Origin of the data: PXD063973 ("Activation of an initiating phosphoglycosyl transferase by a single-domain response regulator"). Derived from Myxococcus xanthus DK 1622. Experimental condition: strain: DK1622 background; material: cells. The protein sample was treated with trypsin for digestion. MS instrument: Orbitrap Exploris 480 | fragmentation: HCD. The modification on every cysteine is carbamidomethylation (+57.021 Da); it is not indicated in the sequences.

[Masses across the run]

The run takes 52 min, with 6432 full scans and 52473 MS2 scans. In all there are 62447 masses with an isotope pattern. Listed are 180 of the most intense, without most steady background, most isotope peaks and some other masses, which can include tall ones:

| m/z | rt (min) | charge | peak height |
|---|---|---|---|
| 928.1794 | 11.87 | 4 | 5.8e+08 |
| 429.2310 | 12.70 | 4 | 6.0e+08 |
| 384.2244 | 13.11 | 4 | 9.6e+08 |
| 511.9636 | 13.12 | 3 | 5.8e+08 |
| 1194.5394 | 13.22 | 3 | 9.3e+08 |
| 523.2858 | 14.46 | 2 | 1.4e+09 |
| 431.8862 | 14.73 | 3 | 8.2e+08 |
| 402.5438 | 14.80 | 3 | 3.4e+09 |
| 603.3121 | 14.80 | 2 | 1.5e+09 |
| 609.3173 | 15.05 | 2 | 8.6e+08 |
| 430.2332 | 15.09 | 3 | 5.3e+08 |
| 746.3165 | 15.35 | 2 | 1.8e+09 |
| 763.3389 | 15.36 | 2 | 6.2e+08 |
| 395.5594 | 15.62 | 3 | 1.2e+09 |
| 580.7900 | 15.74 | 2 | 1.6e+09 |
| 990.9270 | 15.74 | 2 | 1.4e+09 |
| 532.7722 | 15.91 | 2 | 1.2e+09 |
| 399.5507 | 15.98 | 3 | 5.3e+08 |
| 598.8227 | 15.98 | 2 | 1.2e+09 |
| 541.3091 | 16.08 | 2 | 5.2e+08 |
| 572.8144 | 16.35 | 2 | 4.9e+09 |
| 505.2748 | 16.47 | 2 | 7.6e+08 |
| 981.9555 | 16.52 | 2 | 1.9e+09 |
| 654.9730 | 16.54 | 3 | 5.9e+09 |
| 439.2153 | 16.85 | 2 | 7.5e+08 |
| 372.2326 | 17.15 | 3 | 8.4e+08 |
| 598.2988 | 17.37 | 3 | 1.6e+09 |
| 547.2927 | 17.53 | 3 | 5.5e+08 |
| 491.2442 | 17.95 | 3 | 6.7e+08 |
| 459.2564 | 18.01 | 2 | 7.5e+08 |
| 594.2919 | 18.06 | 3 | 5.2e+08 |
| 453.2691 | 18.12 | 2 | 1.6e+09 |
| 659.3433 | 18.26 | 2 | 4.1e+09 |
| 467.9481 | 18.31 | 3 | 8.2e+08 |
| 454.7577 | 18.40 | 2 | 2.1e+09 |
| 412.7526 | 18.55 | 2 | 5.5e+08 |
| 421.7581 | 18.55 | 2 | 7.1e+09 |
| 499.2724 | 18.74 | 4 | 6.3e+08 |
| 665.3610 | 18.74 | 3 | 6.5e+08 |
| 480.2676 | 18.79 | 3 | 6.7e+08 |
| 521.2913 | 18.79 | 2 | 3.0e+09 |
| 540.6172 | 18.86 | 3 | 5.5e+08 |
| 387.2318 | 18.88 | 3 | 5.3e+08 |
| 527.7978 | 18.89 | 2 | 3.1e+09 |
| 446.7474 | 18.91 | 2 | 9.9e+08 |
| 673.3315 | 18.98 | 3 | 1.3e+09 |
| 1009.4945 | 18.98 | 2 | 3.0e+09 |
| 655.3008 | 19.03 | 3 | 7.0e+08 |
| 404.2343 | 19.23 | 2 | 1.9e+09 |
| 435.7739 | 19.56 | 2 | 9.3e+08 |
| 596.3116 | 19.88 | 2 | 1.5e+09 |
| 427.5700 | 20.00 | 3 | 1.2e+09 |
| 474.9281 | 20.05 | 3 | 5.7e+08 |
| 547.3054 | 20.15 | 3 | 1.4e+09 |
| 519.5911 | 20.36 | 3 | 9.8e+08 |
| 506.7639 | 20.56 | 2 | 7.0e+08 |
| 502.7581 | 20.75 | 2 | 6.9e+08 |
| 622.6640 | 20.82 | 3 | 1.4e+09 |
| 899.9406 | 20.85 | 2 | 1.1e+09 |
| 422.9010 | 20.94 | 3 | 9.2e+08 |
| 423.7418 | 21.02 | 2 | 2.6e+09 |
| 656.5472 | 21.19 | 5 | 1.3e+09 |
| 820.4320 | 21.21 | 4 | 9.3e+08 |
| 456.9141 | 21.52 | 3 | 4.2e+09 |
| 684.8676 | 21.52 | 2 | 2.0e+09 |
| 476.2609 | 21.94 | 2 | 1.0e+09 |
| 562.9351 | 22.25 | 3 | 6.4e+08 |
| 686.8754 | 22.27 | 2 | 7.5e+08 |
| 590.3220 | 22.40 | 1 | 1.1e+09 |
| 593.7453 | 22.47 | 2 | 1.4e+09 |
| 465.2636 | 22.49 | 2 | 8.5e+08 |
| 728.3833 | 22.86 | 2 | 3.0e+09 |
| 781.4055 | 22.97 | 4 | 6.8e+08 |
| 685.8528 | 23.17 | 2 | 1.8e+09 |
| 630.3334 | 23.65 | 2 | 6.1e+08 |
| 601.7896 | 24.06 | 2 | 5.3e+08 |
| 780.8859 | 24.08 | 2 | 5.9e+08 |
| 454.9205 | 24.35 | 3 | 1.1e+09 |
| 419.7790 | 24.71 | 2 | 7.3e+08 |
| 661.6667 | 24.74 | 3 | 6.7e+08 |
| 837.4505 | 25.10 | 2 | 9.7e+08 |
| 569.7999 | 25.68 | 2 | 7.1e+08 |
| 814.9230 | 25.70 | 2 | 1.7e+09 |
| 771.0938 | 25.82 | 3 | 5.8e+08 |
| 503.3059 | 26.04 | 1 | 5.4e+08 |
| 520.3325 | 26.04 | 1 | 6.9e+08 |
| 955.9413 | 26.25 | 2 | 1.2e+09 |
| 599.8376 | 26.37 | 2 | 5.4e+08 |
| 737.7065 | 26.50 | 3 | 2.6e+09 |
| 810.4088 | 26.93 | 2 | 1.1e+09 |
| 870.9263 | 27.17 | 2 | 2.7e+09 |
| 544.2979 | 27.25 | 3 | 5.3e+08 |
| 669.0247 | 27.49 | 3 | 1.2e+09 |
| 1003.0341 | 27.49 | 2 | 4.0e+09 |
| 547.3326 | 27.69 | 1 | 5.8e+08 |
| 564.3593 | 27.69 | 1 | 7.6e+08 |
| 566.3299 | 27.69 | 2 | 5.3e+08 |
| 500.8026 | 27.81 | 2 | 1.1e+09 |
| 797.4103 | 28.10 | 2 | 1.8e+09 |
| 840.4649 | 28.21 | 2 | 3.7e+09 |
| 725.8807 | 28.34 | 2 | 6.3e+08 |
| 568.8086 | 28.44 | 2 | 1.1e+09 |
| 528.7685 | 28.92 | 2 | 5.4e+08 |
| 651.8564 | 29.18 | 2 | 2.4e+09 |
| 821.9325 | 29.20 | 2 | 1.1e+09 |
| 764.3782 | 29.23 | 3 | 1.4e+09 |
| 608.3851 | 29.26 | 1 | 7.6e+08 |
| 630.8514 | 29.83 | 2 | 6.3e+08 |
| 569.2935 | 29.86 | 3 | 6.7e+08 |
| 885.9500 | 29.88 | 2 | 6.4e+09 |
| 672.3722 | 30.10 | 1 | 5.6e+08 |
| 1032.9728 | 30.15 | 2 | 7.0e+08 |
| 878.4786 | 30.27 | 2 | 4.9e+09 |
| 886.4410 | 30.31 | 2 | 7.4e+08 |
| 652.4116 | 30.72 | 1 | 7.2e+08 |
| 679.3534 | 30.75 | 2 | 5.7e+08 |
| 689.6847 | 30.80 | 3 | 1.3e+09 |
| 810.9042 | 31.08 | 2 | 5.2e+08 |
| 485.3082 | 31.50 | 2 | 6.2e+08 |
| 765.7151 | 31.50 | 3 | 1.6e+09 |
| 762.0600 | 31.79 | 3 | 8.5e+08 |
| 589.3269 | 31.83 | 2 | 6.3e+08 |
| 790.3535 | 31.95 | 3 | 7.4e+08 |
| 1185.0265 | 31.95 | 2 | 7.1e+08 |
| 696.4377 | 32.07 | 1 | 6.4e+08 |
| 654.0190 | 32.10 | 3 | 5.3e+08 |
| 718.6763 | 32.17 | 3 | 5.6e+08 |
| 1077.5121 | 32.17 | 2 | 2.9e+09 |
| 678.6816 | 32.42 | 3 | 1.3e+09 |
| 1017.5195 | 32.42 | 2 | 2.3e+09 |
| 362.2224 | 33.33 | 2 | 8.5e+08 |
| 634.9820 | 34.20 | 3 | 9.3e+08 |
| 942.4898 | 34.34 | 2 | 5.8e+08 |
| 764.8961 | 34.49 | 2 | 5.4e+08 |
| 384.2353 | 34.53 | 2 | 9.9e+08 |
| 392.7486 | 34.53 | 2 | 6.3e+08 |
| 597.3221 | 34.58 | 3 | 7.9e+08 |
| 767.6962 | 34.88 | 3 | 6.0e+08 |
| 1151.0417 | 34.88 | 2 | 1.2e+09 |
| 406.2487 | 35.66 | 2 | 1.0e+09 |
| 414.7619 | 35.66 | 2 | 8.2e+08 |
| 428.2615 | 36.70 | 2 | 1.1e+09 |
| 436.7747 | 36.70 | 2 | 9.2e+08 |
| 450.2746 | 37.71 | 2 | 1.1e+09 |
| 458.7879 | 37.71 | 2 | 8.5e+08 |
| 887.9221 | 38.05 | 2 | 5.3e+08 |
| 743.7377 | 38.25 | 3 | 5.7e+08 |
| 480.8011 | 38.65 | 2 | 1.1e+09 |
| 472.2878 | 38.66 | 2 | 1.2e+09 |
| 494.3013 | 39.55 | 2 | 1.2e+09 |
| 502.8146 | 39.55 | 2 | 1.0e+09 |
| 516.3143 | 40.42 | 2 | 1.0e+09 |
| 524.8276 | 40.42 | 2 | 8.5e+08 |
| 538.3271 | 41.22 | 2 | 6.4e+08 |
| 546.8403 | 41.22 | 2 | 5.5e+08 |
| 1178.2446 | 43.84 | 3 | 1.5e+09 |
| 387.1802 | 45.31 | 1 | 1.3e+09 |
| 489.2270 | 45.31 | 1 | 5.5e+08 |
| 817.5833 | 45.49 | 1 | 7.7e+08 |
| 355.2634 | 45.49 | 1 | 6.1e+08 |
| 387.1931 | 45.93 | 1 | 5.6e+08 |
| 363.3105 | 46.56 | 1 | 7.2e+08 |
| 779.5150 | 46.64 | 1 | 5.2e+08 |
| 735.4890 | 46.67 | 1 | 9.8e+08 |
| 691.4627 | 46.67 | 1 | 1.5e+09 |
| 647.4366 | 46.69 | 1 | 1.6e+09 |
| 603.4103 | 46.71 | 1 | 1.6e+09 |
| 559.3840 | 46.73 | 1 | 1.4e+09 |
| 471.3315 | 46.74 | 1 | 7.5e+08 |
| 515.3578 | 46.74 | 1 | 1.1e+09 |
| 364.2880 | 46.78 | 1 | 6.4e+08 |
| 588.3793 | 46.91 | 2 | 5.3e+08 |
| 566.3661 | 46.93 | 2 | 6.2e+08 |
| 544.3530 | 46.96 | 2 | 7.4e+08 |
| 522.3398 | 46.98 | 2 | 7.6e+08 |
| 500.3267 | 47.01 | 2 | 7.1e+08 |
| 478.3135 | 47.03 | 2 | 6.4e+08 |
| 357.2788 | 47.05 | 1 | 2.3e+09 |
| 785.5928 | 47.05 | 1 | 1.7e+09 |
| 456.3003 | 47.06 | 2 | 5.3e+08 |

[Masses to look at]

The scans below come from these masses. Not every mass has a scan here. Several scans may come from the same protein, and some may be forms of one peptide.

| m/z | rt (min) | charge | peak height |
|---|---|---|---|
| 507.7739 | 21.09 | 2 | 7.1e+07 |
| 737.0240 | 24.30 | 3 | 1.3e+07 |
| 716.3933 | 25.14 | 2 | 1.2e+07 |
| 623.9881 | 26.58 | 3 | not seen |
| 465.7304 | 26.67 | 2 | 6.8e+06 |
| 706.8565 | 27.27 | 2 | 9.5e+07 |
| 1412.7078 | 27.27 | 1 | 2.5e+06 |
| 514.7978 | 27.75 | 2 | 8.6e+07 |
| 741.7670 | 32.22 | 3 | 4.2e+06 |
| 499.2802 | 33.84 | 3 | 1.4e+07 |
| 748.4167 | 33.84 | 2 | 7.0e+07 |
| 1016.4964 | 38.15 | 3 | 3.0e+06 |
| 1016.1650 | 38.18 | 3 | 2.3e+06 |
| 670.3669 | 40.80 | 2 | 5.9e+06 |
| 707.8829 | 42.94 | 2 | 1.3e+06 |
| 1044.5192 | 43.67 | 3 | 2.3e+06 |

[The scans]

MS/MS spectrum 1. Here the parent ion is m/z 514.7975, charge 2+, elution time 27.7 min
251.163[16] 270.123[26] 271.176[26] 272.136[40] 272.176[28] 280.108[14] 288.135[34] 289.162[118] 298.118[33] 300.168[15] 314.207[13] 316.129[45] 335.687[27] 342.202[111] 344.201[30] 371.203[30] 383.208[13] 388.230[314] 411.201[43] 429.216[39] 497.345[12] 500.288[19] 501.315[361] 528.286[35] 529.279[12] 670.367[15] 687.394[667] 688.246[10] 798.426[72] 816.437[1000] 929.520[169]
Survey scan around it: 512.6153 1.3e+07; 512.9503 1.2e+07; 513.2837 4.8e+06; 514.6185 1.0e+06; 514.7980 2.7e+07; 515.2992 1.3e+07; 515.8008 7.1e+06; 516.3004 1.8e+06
Explained peaks: {"289.162": "y(2) +NR", "388.230": "y(3) +V", "501.315": "y(4) +I", "251.163": "y(4)++", "687.394": "y(5) +W", "344.201": "y(5)++", "816.437": "y(6) +E", "929.520": "y(7) +L", "342.202": "b(3) +VLE", "528.286": "b(4) +W", "272.136": "y(2)-NH3", "371.203": "y(3)-NH3", "670.367": "y(5)-NH3", "335.687": "y(5)-NH3++", "798.426": "y(6)-H2O", "314.207": "a(3)", "500.288": "a(4)", "272.176": "internal WI-CO", "288.135": "internal EW-CO", "298.118": "internal EW-H2O", "300.168": "internal WI", "316.129": "internal EW", "411.201": "internal LEW-H2O", "429.216": "internal LEW"}
Matches:
* VLEWIVNR: very high
Protein: Phosphoenolpyruvate carboxykinase [GTP] (pckG, Q1DCV2)

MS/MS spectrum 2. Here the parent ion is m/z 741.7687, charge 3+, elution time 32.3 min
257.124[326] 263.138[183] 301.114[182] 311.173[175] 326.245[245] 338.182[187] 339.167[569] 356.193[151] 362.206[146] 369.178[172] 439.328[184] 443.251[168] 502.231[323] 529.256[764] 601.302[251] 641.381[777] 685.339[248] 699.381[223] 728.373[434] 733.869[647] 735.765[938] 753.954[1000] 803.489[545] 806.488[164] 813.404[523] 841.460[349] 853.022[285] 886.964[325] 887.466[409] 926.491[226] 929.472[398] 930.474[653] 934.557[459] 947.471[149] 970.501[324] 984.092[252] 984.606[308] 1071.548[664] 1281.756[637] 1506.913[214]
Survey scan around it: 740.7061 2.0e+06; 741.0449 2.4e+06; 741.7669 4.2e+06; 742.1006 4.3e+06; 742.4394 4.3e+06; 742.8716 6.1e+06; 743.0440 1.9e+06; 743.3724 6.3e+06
Explained peaks: {"1281.756": "y(12)", "641.381": "y(12)++", "1506.913": "y(14) +PK", "753.954": "y(14)++", "803.489": "y(15)++ +V", "853.022": "y(16)++ +V", "934.557": "y(17)++ +Y", "984.092": "y(18)++ +V", "257.124": "b(2) +QQ", "356.193": "b(3) +V", "338.182": "b(3)-H2O", "339.167": "b(3)-NH3", "502.231": "b(4)-NH3", "601.302": "b(5)-NH3", "699.381": "b(6)-H2O", "735.765": "parent-H2O+++", "263.138": "internal VY", "326.245": "internal LLV", "362.206": "internal VYV", "439.328": "internal LLLV"}
Matches:
* QQVYVVPKPGLDQTLLLVGR: high
Protein: Peptidase M16 (BHS09_00040, A0AAF1D7Y1)

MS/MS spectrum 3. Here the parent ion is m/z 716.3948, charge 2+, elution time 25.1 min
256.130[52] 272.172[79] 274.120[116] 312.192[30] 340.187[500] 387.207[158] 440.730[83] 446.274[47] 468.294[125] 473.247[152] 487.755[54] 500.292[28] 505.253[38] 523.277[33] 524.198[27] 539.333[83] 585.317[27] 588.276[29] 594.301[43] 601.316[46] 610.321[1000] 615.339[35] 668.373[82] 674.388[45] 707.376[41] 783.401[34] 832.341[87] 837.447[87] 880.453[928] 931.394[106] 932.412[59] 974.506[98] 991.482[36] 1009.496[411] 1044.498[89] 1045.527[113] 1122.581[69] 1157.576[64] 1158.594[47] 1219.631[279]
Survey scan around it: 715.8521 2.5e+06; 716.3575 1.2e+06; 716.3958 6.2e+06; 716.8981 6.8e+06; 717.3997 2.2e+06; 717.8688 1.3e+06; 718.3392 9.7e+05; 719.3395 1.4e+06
Explained peaks: {"272.172": "y(2) +PR", "468.294": "y(4) +PV", "539.333": "y(5) +A", "668.373": "y(6) +E", "783.401": "y(7) +D", "880.453": "y(8) +P", "440.730": "y(8)++", "1009.496": "y(9) +E", "505.253": "y(9)++", "1122.581": "y(10) +I", "1219.631": "y(11) +P", "610.321": "y(11)++", "991.482": "y(9)-H2O", "601.316": "y(11)-H2O++", "340.187": "internal PIE"}
Matches:
* LVPIEPDEAPVPR: very high
Protein: Peptidase M16 (BHS09_00040, A0AAF1D7Y1)
Looks chimeric with: CLLLVEDDPSNR/2 at m/z 715.85, with b(3) 387.207, y(4) 473.247, b(4) 500.292, y(5) 588.276, y(7) 832.341, y(9) 1044.498, y(10) 1157.576

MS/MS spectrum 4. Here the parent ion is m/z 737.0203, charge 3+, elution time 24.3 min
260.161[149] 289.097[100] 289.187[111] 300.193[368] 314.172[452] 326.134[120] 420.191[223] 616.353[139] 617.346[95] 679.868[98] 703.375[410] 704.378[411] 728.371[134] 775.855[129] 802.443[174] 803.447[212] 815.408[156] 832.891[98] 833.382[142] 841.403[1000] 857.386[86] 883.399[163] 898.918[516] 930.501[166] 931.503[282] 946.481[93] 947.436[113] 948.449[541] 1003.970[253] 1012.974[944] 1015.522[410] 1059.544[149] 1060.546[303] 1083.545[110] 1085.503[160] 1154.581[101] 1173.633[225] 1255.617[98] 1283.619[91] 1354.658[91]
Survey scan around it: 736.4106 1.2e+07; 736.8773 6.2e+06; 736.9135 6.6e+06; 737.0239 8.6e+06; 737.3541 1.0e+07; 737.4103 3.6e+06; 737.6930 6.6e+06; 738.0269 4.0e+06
Explained peaks: none made
Matches: no reliable match

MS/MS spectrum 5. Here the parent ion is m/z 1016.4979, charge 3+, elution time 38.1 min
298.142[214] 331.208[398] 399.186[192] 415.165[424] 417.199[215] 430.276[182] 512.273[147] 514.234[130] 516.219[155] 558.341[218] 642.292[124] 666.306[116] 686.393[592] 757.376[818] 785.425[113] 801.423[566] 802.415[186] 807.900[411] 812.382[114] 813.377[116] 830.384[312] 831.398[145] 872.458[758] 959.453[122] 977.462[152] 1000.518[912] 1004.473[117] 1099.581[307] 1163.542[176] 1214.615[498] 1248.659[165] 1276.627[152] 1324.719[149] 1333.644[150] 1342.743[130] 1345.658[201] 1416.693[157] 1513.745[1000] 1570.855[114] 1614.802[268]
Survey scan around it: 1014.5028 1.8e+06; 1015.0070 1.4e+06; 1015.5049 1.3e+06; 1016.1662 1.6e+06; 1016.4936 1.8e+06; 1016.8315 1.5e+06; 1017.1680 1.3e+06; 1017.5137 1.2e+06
Explained peaks: {"331.208": "y(3) +GVR", "430.276": "y(4) +V", "558.341": "y(5) +Q", "686.393": "y(7) +GA", "801.423": "y(8) +D", "872.458": "y(9) +A", "1000.518": "y(10) +Q", "1099.581": "y(11) +V", "1214.615": "y(12) +D", "1345.658": "y(13) +M", "1416.693": "y(14) +A", "1513.745": "y(15) +P", "1614.802": "y(16) +T", "807.900": "y(16)++", "757.376": "b(7)", "298.142": "b(3)-H2O", "415.165": "internal PAMD", "514.234": "internal PAMDV", "642.292": "internal PAMDVQ"}
Matches:
* DTVVLDNAFADLGVTPAMDVQADGAQVGVR picked at isotope +3: low
* DTVLLDN(+0.98)AFADLGVSPAMDVQADGAQVGVR picked at isotope +2: very low

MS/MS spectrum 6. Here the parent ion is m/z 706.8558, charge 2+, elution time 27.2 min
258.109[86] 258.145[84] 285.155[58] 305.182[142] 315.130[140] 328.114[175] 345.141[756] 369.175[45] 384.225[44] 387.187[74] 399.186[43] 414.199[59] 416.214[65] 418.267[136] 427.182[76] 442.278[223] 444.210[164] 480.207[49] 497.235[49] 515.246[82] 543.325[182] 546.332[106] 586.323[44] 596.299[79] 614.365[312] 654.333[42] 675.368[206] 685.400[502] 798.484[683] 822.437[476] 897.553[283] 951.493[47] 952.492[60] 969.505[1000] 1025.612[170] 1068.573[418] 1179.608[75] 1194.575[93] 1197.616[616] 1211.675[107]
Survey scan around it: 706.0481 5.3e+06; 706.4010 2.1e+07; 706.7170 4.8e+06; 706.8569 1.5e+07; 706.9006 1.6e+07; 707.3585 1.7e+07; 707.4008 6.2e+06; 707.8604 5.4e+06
Explained peaks: {"305.182": "y(3) +GTK", "418.267": "y(4) +L", "675.368": "y(6) +EQ", "822.437": "y(7) +F", "969.505": "y(8) +F", "1068.573": "y(9) +V", "1197.616": "y(10) +E", "345.141": "b(3) +SQE", "444.210": "b(4) +V", "951.493": "y(8)-H2O", "1179.608": "y(10)-H2O", "654.333": "y(11)-H2O++", "328.114": "b(3)-NH3", "427.182": "b(4)-NH3", "416.214": "a(4)", "258.109": "internal QE"}
Matches:
* SQEVFFEQLGTK: very high
Protein: Phosphoenolpyruvate carboxykinase [GTP] (pckG, Q1DCV2)
Looks chimeric with: SLGEQVLAATPGLR/2 at m/z 706.40, with b(3) 258.145, b(4) 387.187, y(4) 442.278, b(5) 515.246, y(5) 543.325, y(6) 614.365, y(7) 685.400, y(8) 798.484, y(9) 897.553, y(10) 1025.612, y(12) 1211.675

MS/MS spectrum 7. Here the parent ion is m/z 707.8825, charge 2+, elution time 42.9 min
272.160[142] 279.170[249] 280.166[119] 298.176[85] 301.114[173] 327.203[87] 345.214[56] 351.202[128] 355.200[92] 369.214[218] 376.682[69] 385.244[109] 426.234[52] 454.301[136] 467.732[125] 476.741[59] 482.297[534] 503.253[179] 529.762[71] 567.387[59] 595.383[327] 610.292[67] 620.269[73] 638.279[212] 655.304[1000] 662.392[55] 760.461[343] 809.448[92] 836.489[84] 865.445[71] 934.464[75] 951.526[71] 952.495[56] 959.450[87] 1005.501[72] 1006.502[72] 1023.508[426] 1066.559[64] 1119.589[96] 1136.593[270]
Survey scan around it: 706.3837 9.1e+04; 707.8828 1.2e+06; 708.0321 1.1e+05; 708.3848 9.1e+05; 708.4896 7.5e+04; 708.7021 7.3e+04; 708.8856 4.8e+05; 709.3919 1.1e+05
Explained peaks: {"279.170": "y(2) +IF", "760.461": "y(7)", "301.114": "b(3) +AND", "655.304": "b(7)", "865.445": "b(9) +PI", "1023.508": "b(11) +SA", "1136.593": "b(12) +L", "638.279": "b(7)-NH3", "934.464": "b(10)-H2O", "1005.501": "b(11)-H2O", "272.160": "internal ISA", "280.166": "internal PIS-H2O", "298.176": "internal PIS", "355.200": "internal PTGV", "369.214": "internal PISA", "385.244": "internal ISAL", "482.297": "internal PISAL", "595.383": "internal PISALI", "1006.502": "b(11)-H2O iso1"}
Matches:
* ANDPTGVPISALIF: high
Protein: Phosphoenolpyruvate carboxykinase [GTP] (pckG, Q1DCV2)

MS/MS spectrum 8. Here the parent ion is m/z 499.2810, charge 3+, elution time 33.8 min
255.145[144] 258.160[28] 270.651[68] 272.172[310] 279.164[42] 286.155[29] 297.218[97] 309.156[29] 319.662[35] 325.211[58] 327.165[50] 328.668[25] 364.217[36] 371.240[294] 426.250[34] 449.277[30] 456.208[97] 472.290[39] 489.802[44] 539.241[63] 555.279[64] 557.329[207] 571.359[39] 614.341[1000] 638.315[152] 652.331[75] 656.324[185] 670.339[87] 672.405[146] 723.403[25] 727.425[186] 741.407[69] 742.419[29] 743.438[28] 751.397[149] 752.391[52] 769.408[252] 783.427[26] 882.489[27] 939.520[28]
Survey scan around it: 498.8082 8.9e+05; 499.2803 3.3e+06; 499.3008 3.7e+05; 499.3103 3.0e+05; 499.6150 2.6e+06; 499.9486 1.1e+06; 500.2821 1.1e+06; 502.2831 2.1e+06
Explained peaks: {"272.172": "y(2) +PR", "371.240": "y(3) +V", "279.164": "y(4)++ +W", "614.341": "y(5) +G", "727.425": "y(6) +L", "364.217": "y(6)++", "555.279": "b(5)", "656.324": "b(6) +T", "769.408": "b(7) +L", "882.489": "b(8) +L", "939.520": "b(9) +G", "255.145": "y(2)-NH3", "270.651": "y(4)-NH3++", "638.315": "b(6)-H2O", "751.397": "b(7)-H2O", "258.160": "internal WV-CO", "286.155": "internal WV", "309.156": "internal PTQ-H2O", "327.165": "internal PTQ", "456.208": "internal PTQE", "670.339": "internal PTQETL"}
Matches:
* VPTQETLLGWVPR: very high
Protein: Phosphoenolpyruvate carboxykinase [GTP] (pckG, Q1DCV2)

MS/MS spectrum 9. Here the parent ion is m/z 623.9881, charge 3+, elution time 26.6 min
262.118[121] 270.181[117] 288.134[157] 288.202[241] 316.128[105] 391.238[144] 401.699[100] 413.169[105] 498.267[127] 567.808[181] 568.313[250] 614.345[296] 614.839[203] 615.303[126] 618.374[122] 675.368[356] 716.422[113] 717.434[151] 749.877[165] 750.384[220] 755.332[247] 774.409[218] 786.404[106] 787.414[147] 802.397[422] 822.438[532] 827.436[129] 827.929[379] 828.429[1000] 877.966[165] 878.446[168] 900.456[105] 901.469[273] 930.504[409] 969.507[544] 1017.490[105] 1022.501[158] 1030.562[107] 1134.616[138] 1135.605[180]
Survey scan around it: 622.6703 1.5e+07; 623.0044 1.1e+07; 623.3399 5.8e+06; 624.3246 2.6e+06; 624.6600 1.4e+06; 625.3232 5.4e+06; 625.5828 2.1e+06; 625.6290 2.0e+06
Compared with scan 6, this peptide measures about 457.25 Da heavier. The peaks in common include scan 6's y(6), y(7) and y(8). Shifted by that mass: that scan's b(3) to 802.397 (b(7) here), b(4) to 901.469 (b(8) here).
Explained peaks: {"675.368": "y(6)", "822.438": "y(7) +F", "969.507": "y(8) +F", "802.397": "b(7)", "401.699": "b(7)++", "901.469": "b(8) +V"}
Matches:
* SELKSQEVFFEQLGTK: high
Protein: Phosphoenolpyruvate carboxykinase [GTP] (pckG, Q1DCV2)

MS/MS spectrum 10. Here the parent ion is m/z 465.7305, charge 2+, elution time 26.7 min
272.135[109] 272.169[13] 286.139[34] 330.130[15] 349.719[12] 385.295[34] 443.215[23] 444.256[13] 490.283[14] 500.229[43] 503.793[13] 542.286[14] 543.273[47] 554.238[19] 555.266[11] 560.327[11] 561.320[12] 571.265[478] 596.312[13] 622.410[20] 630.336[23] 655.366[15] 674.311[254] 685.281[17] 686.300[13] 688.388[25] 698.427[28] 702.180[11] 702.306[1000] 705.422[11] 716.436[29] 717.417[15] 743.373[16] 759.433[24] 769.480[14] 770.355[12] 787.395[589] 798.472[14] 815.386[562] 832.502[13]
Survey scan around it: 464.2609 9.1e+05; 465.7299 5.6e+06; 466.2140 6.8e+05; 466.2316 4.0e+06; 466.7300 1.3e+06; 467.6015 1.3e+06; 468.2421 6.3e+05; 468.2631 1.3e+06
Explained peaks: {"272.135": "b(2) +RD", "500.229": "b(4) +PM", "571.265": "b(5) +A", "286.139": "b(5)++", "702.306": "b(6) +M", "815.386": "b(7) +L", "554.238": "b(5)-NH3", "685.281": "b(6)-NH3", "543.273": "a(5)", "674.311": "a(6)", "787.395": "a(7)"}
Matches:
* RDPMAMLP: high
Protein: Phosphoenolpyruvate carboxykinase [GTP] (pckG, Q1DCV2)

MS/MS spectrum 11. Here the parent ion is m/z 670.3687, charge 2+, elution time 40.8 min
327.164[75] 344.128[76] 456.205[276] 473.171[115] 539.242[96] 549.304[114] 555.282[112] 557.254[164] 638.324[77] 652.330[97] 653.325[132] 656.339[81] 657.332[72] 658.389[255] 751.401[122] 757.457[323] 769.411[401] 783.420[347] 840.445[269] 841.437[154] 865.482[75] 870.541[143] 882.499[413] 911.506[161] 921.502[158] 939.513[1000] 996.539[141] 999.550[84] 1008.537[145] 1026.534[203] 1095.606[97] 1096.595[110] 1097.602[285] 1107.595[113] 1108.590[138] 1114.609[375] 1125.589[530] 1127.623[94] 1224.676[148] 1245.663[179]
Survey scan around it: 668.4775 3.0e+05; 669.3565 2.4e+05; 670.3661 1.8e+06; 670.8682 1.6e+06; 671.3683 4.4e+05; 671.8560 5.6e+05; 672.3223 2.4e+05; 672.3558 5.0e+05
Against scan 8, this peptide measures about 156.10 Da lighter. The peaks in common include that scan's b(5), b(7), b(8) and b(9).
Explained peaks: {"555.282": "b(5)", "769.411": "b(7) +TL", "882.499": "b(8) +L", "939.513": "b(9) +G", "1125.589": "b(10) +W", "1224.676": "b(11) +V", "638.324": "b(6)-H2O", "751.401": "b(7)-H2O", "865.482": "b(8)-NH3", "921.502": "b(9)-H2O", "1107.595": "b(10)-H2O", "1097.602": "a(10)", "1108.590": "b(10)-H2O iso1"}
Matches:
* VPTQETLLGWVP: high
Protein: Phosphoenolpyruvate carboxykinase [GTP] (pckG, Q1DCV2)

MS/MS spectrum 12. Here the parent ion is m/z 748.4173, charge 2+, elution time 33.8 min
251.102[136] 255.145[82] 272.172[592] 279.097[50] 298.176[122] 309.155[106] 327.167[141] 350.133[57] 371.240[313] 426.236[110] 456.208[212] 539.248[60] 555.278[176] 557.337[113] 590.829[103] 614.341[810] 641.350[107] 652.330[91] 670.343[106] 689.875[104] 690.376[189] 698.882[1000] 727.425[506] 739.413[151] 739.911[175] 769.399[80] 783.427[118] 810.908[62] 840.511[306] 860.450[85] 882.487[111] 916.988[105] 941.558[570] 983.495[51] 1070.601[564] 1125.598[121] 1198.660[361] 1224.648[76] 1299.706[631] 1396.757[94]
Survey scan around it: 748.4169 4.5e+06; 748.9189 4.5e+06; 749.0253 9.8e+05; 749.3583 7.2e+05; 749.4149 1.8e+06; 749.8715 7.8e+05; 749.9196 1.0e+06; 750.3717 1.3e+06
Same neutral mass as scan 8, in a different charge state and at about the same time. Recurring here: scan 8's b(5), b(8), y(2), y(3), y(5) and y(6).
Explained peaks: {"272.172": "y(2) +PR", "371.240": "y(3) +V", "614.341": "y(5) +GW", "727.425": "y(6) +L", "840.511": "y(7) +L", "941.558": "y(8) +T", "1070.601": "y(9) +E", "1198.660": "y(10) +Q", "1299.706": "y(11) +T", "1396.757": "y(12) +P", "698.882": "y(12)++", "298.176": "b(3) +VPT", "426.236": "b(4) +Q", "555.278": "b(5) +E", "882.487": "b(8) +TLL", "1125.598": "b(10) +GW", "255.145": "y(2)-NH3", "590.829": "y(10)-H2O++", "641.350": "y(11)-H2O++", "689.875": "y(12)-H2O++", "690.376": "y(12)-NH3++", "739.413": "parent-H2O++", "739.911": "parent-NH3++", "309.155": "internal PTQ-H2O", "327.167": "internal PTQ", "456.208": "internal PTQE", "670.343": "internal PTQETL"}
Matches:
* VPTQETLLGWVPR: very high
Protein: Phosphoenolpyruvate carboxykinase [GTP] (pckG, Q1DCV2)

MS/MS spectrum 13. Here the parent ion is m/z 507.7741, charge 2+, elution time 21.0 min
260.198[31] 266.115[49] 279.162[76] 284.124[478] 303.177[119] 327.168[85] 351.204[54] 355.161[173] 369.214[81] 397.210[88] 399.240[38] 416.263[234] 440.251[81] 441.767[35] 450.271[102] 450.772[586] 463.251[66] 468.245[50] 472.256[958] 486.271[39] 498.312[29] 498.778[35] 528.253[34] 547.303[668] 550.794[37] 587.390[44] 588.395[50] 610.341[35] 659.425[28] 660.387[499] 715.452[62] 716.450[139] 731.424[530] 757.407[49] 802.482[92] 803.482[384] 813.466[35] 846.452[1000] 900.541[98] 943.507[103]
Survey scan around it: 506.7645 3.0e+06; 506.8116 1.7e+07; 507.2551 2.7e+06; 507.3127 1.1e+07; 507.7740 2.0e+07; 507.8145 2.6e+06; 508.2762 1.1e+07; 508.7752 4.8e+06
Explained peaks: {"303.177": "y(2) +QR", "416.263": "y(3) +L", "547.303": "y(4) +M", "660.387": "y(5) +L", "731.424": "y(6) +A", "846.452": "y(7) +D", "943.507": "y(8) +P", "472.256": "y(8)++", "284.124": "b(3) +APD", "355.161": "b(4) +A", "468.245": "b(5) +L", "463.251": "y(8)-H2O++", "266.115": "b(3)-H2O", "327.168": "a(4)", "440.251": "a(5)", "397.210": "internal PDAL", "528.253": "internal PDALM"}
Matches:
* APDALMLQR: very high
Protein: Phosphoenolpyruvate carboxykinase [GTP] (pckG, Q1DCV2)

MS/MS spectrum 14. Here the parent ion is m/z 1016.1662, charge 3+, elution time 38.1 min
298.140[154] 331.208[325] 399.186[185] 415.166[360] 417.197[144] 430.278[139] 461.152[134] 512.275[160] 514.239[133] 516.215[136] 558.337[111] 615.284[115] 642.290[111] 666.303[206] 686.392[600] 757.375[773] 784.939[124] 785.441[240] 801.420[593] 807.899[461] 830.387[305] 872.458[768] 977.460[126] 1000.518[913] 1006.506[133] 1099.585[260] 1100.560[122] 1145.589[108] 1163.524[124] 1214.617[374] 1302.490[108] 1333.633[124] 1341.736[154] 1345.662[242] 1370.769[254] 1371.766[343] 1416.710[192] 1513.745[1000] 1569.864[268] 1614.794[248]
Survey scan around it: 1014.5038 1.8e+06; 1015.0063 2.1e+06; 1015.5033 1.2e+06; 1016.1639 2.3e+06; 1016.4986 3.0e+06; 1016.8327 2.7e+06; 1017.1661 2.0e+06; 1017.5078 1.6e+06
Explained peaks: {"331.208": "y(3) +GVR", "430.278": "y(4) +V", "558.337": "y(5) +Q", "686.392": "y(7) +GA", "801.420": "y(8) +D", "872.458": "y(9) +A", "1000.518": "y(10) +Q", "1099.585": "y(11) +V", "1214.617": "y(12) +D", "1345.662": "y(13) +M", "1513.745": "y(15) +PA", "1614.794": "y(16) +T", "807.899": "y(16)++", "757.375": "b(7)", "298.140": "b(3)-H2O", "415.166": "internal PAMD", "642.290": "internal PAMDVQ"}
Matches:
* DTVVLDNAFADLGVTPAMDVQADGAQVGVR picked at isotope +2: low
* DTVLLDN(+0.98)AFADLGVSPAMDVQADGAQVGVR picked at isotope +1: very low

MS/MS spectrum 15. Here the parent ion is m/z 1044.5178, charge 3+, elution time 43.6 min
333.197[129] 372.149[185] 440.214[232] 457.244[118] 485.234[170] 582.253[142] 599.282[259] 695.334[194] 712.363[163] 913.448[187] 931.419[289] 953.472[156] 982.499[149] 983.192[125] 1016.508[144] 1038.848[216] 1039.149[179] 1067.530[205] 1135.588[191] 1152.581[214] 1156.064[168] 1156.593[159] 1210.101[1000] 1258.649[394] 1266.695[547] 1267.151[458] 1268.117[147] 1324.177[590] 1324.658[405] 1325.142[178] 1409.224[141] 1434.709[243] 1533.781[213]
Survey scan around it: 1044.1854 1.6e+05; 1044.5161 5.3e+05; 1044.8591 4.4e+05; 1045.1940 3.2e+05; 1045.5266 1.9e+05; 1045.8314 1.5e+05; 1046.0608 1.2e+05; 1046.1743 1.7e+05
Explained peaks: {"333.197": "y(2) +WK", "1434.709": "y(12)", "1533.781": "y(13) +V", "953.472": "y(17)++", "1067.530": "y(19)++ +DL", "1152.581": "y(21)++ +GL", "1210.101": "y(22)++ +N(+0.98)", "372.149": "b(4)", "485.234": "b(5) +L", "599.282": "b(6) +N", "712.363": "b(7) +L", "1016.508": "y(8)-H2O", "582.253": "b(6)-NH3", "695.334": "b(7)-NH3"}
Matches:
* ADQGLNLN(+0.98)GLDLASDVVAEVTSIKEDEWK picked at isotope +1: high
Protein: Phosphoenolpyruvate carboxykinase [GTP] (pckG, Q1DCV2)

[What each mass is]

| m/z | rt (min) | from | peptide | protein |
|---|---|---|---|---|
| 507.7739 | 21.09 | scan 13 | APDALMLQR | pckG |
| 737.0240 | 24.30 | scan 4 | unlabelled | - |
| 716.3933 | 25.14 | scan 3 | LVPIEPDEAPVPR | Peptidase M16 (A0AAF1D7Y1) |
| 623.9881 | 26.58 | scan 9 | SELKSQEVFFEQLGTK | pckG |
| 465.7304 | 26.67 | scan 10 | RDPMAMLP | pckG |
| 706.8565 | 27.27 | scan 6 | SQEVFFEQLGTK | pckG |
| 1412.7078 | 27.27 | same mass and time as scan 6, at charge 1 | SQEVFFEQLGTK | pckG |
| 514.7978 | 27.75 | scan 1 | VLEWIVNR | pckG |
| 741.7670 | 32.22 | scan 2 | QQVYVVPKPGLDQTLLLVGR | Peptidase M16 (A0AAF1D7Y1) |
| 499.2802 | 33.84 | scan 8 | VPTQETLLGWVPR | pckG |
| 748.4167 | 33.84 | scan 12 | VPTQETLLGWVPR | pckG |
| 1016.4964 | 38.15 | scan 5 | DTVVLDNAFADLGVTPAMDVQADGAQVGVR picked at isotope +3 (uncertain) | - |
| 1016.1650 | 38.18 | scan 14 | DTVVLDNAFADLGVTPAMDVQADGAQVGVR picked at isotope +2 (uncertain) | - |
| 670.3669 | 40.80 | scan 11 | VPTQETLLGWVP | pckG |
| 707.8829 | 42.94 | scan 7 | ANDPTGVPISALIF | pckG |
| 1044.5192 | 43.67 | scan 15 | ADQGLNLN(+0.98)GLDLASDVVAEVTSIKEDEWK picked at isotope +1 | pckG |

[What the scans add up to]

- Scans 1, 6, 7, 8, 9, 10, 11, 12, 13 and 15: 9 peptides of Phosphoenolpyruvate carboxykinase [GTP] (pckG, Q1DCV2). These scans cover residues 395-408, 452-459, 510-517 and 522-588 of its 597 residues.
- Scans 2 and 3: 2 peptides of Peptidase M16 (BHS09_00040, A0AAF1D7Y1). These scans cover residues 292-311 and 490-502 of its 505 residues.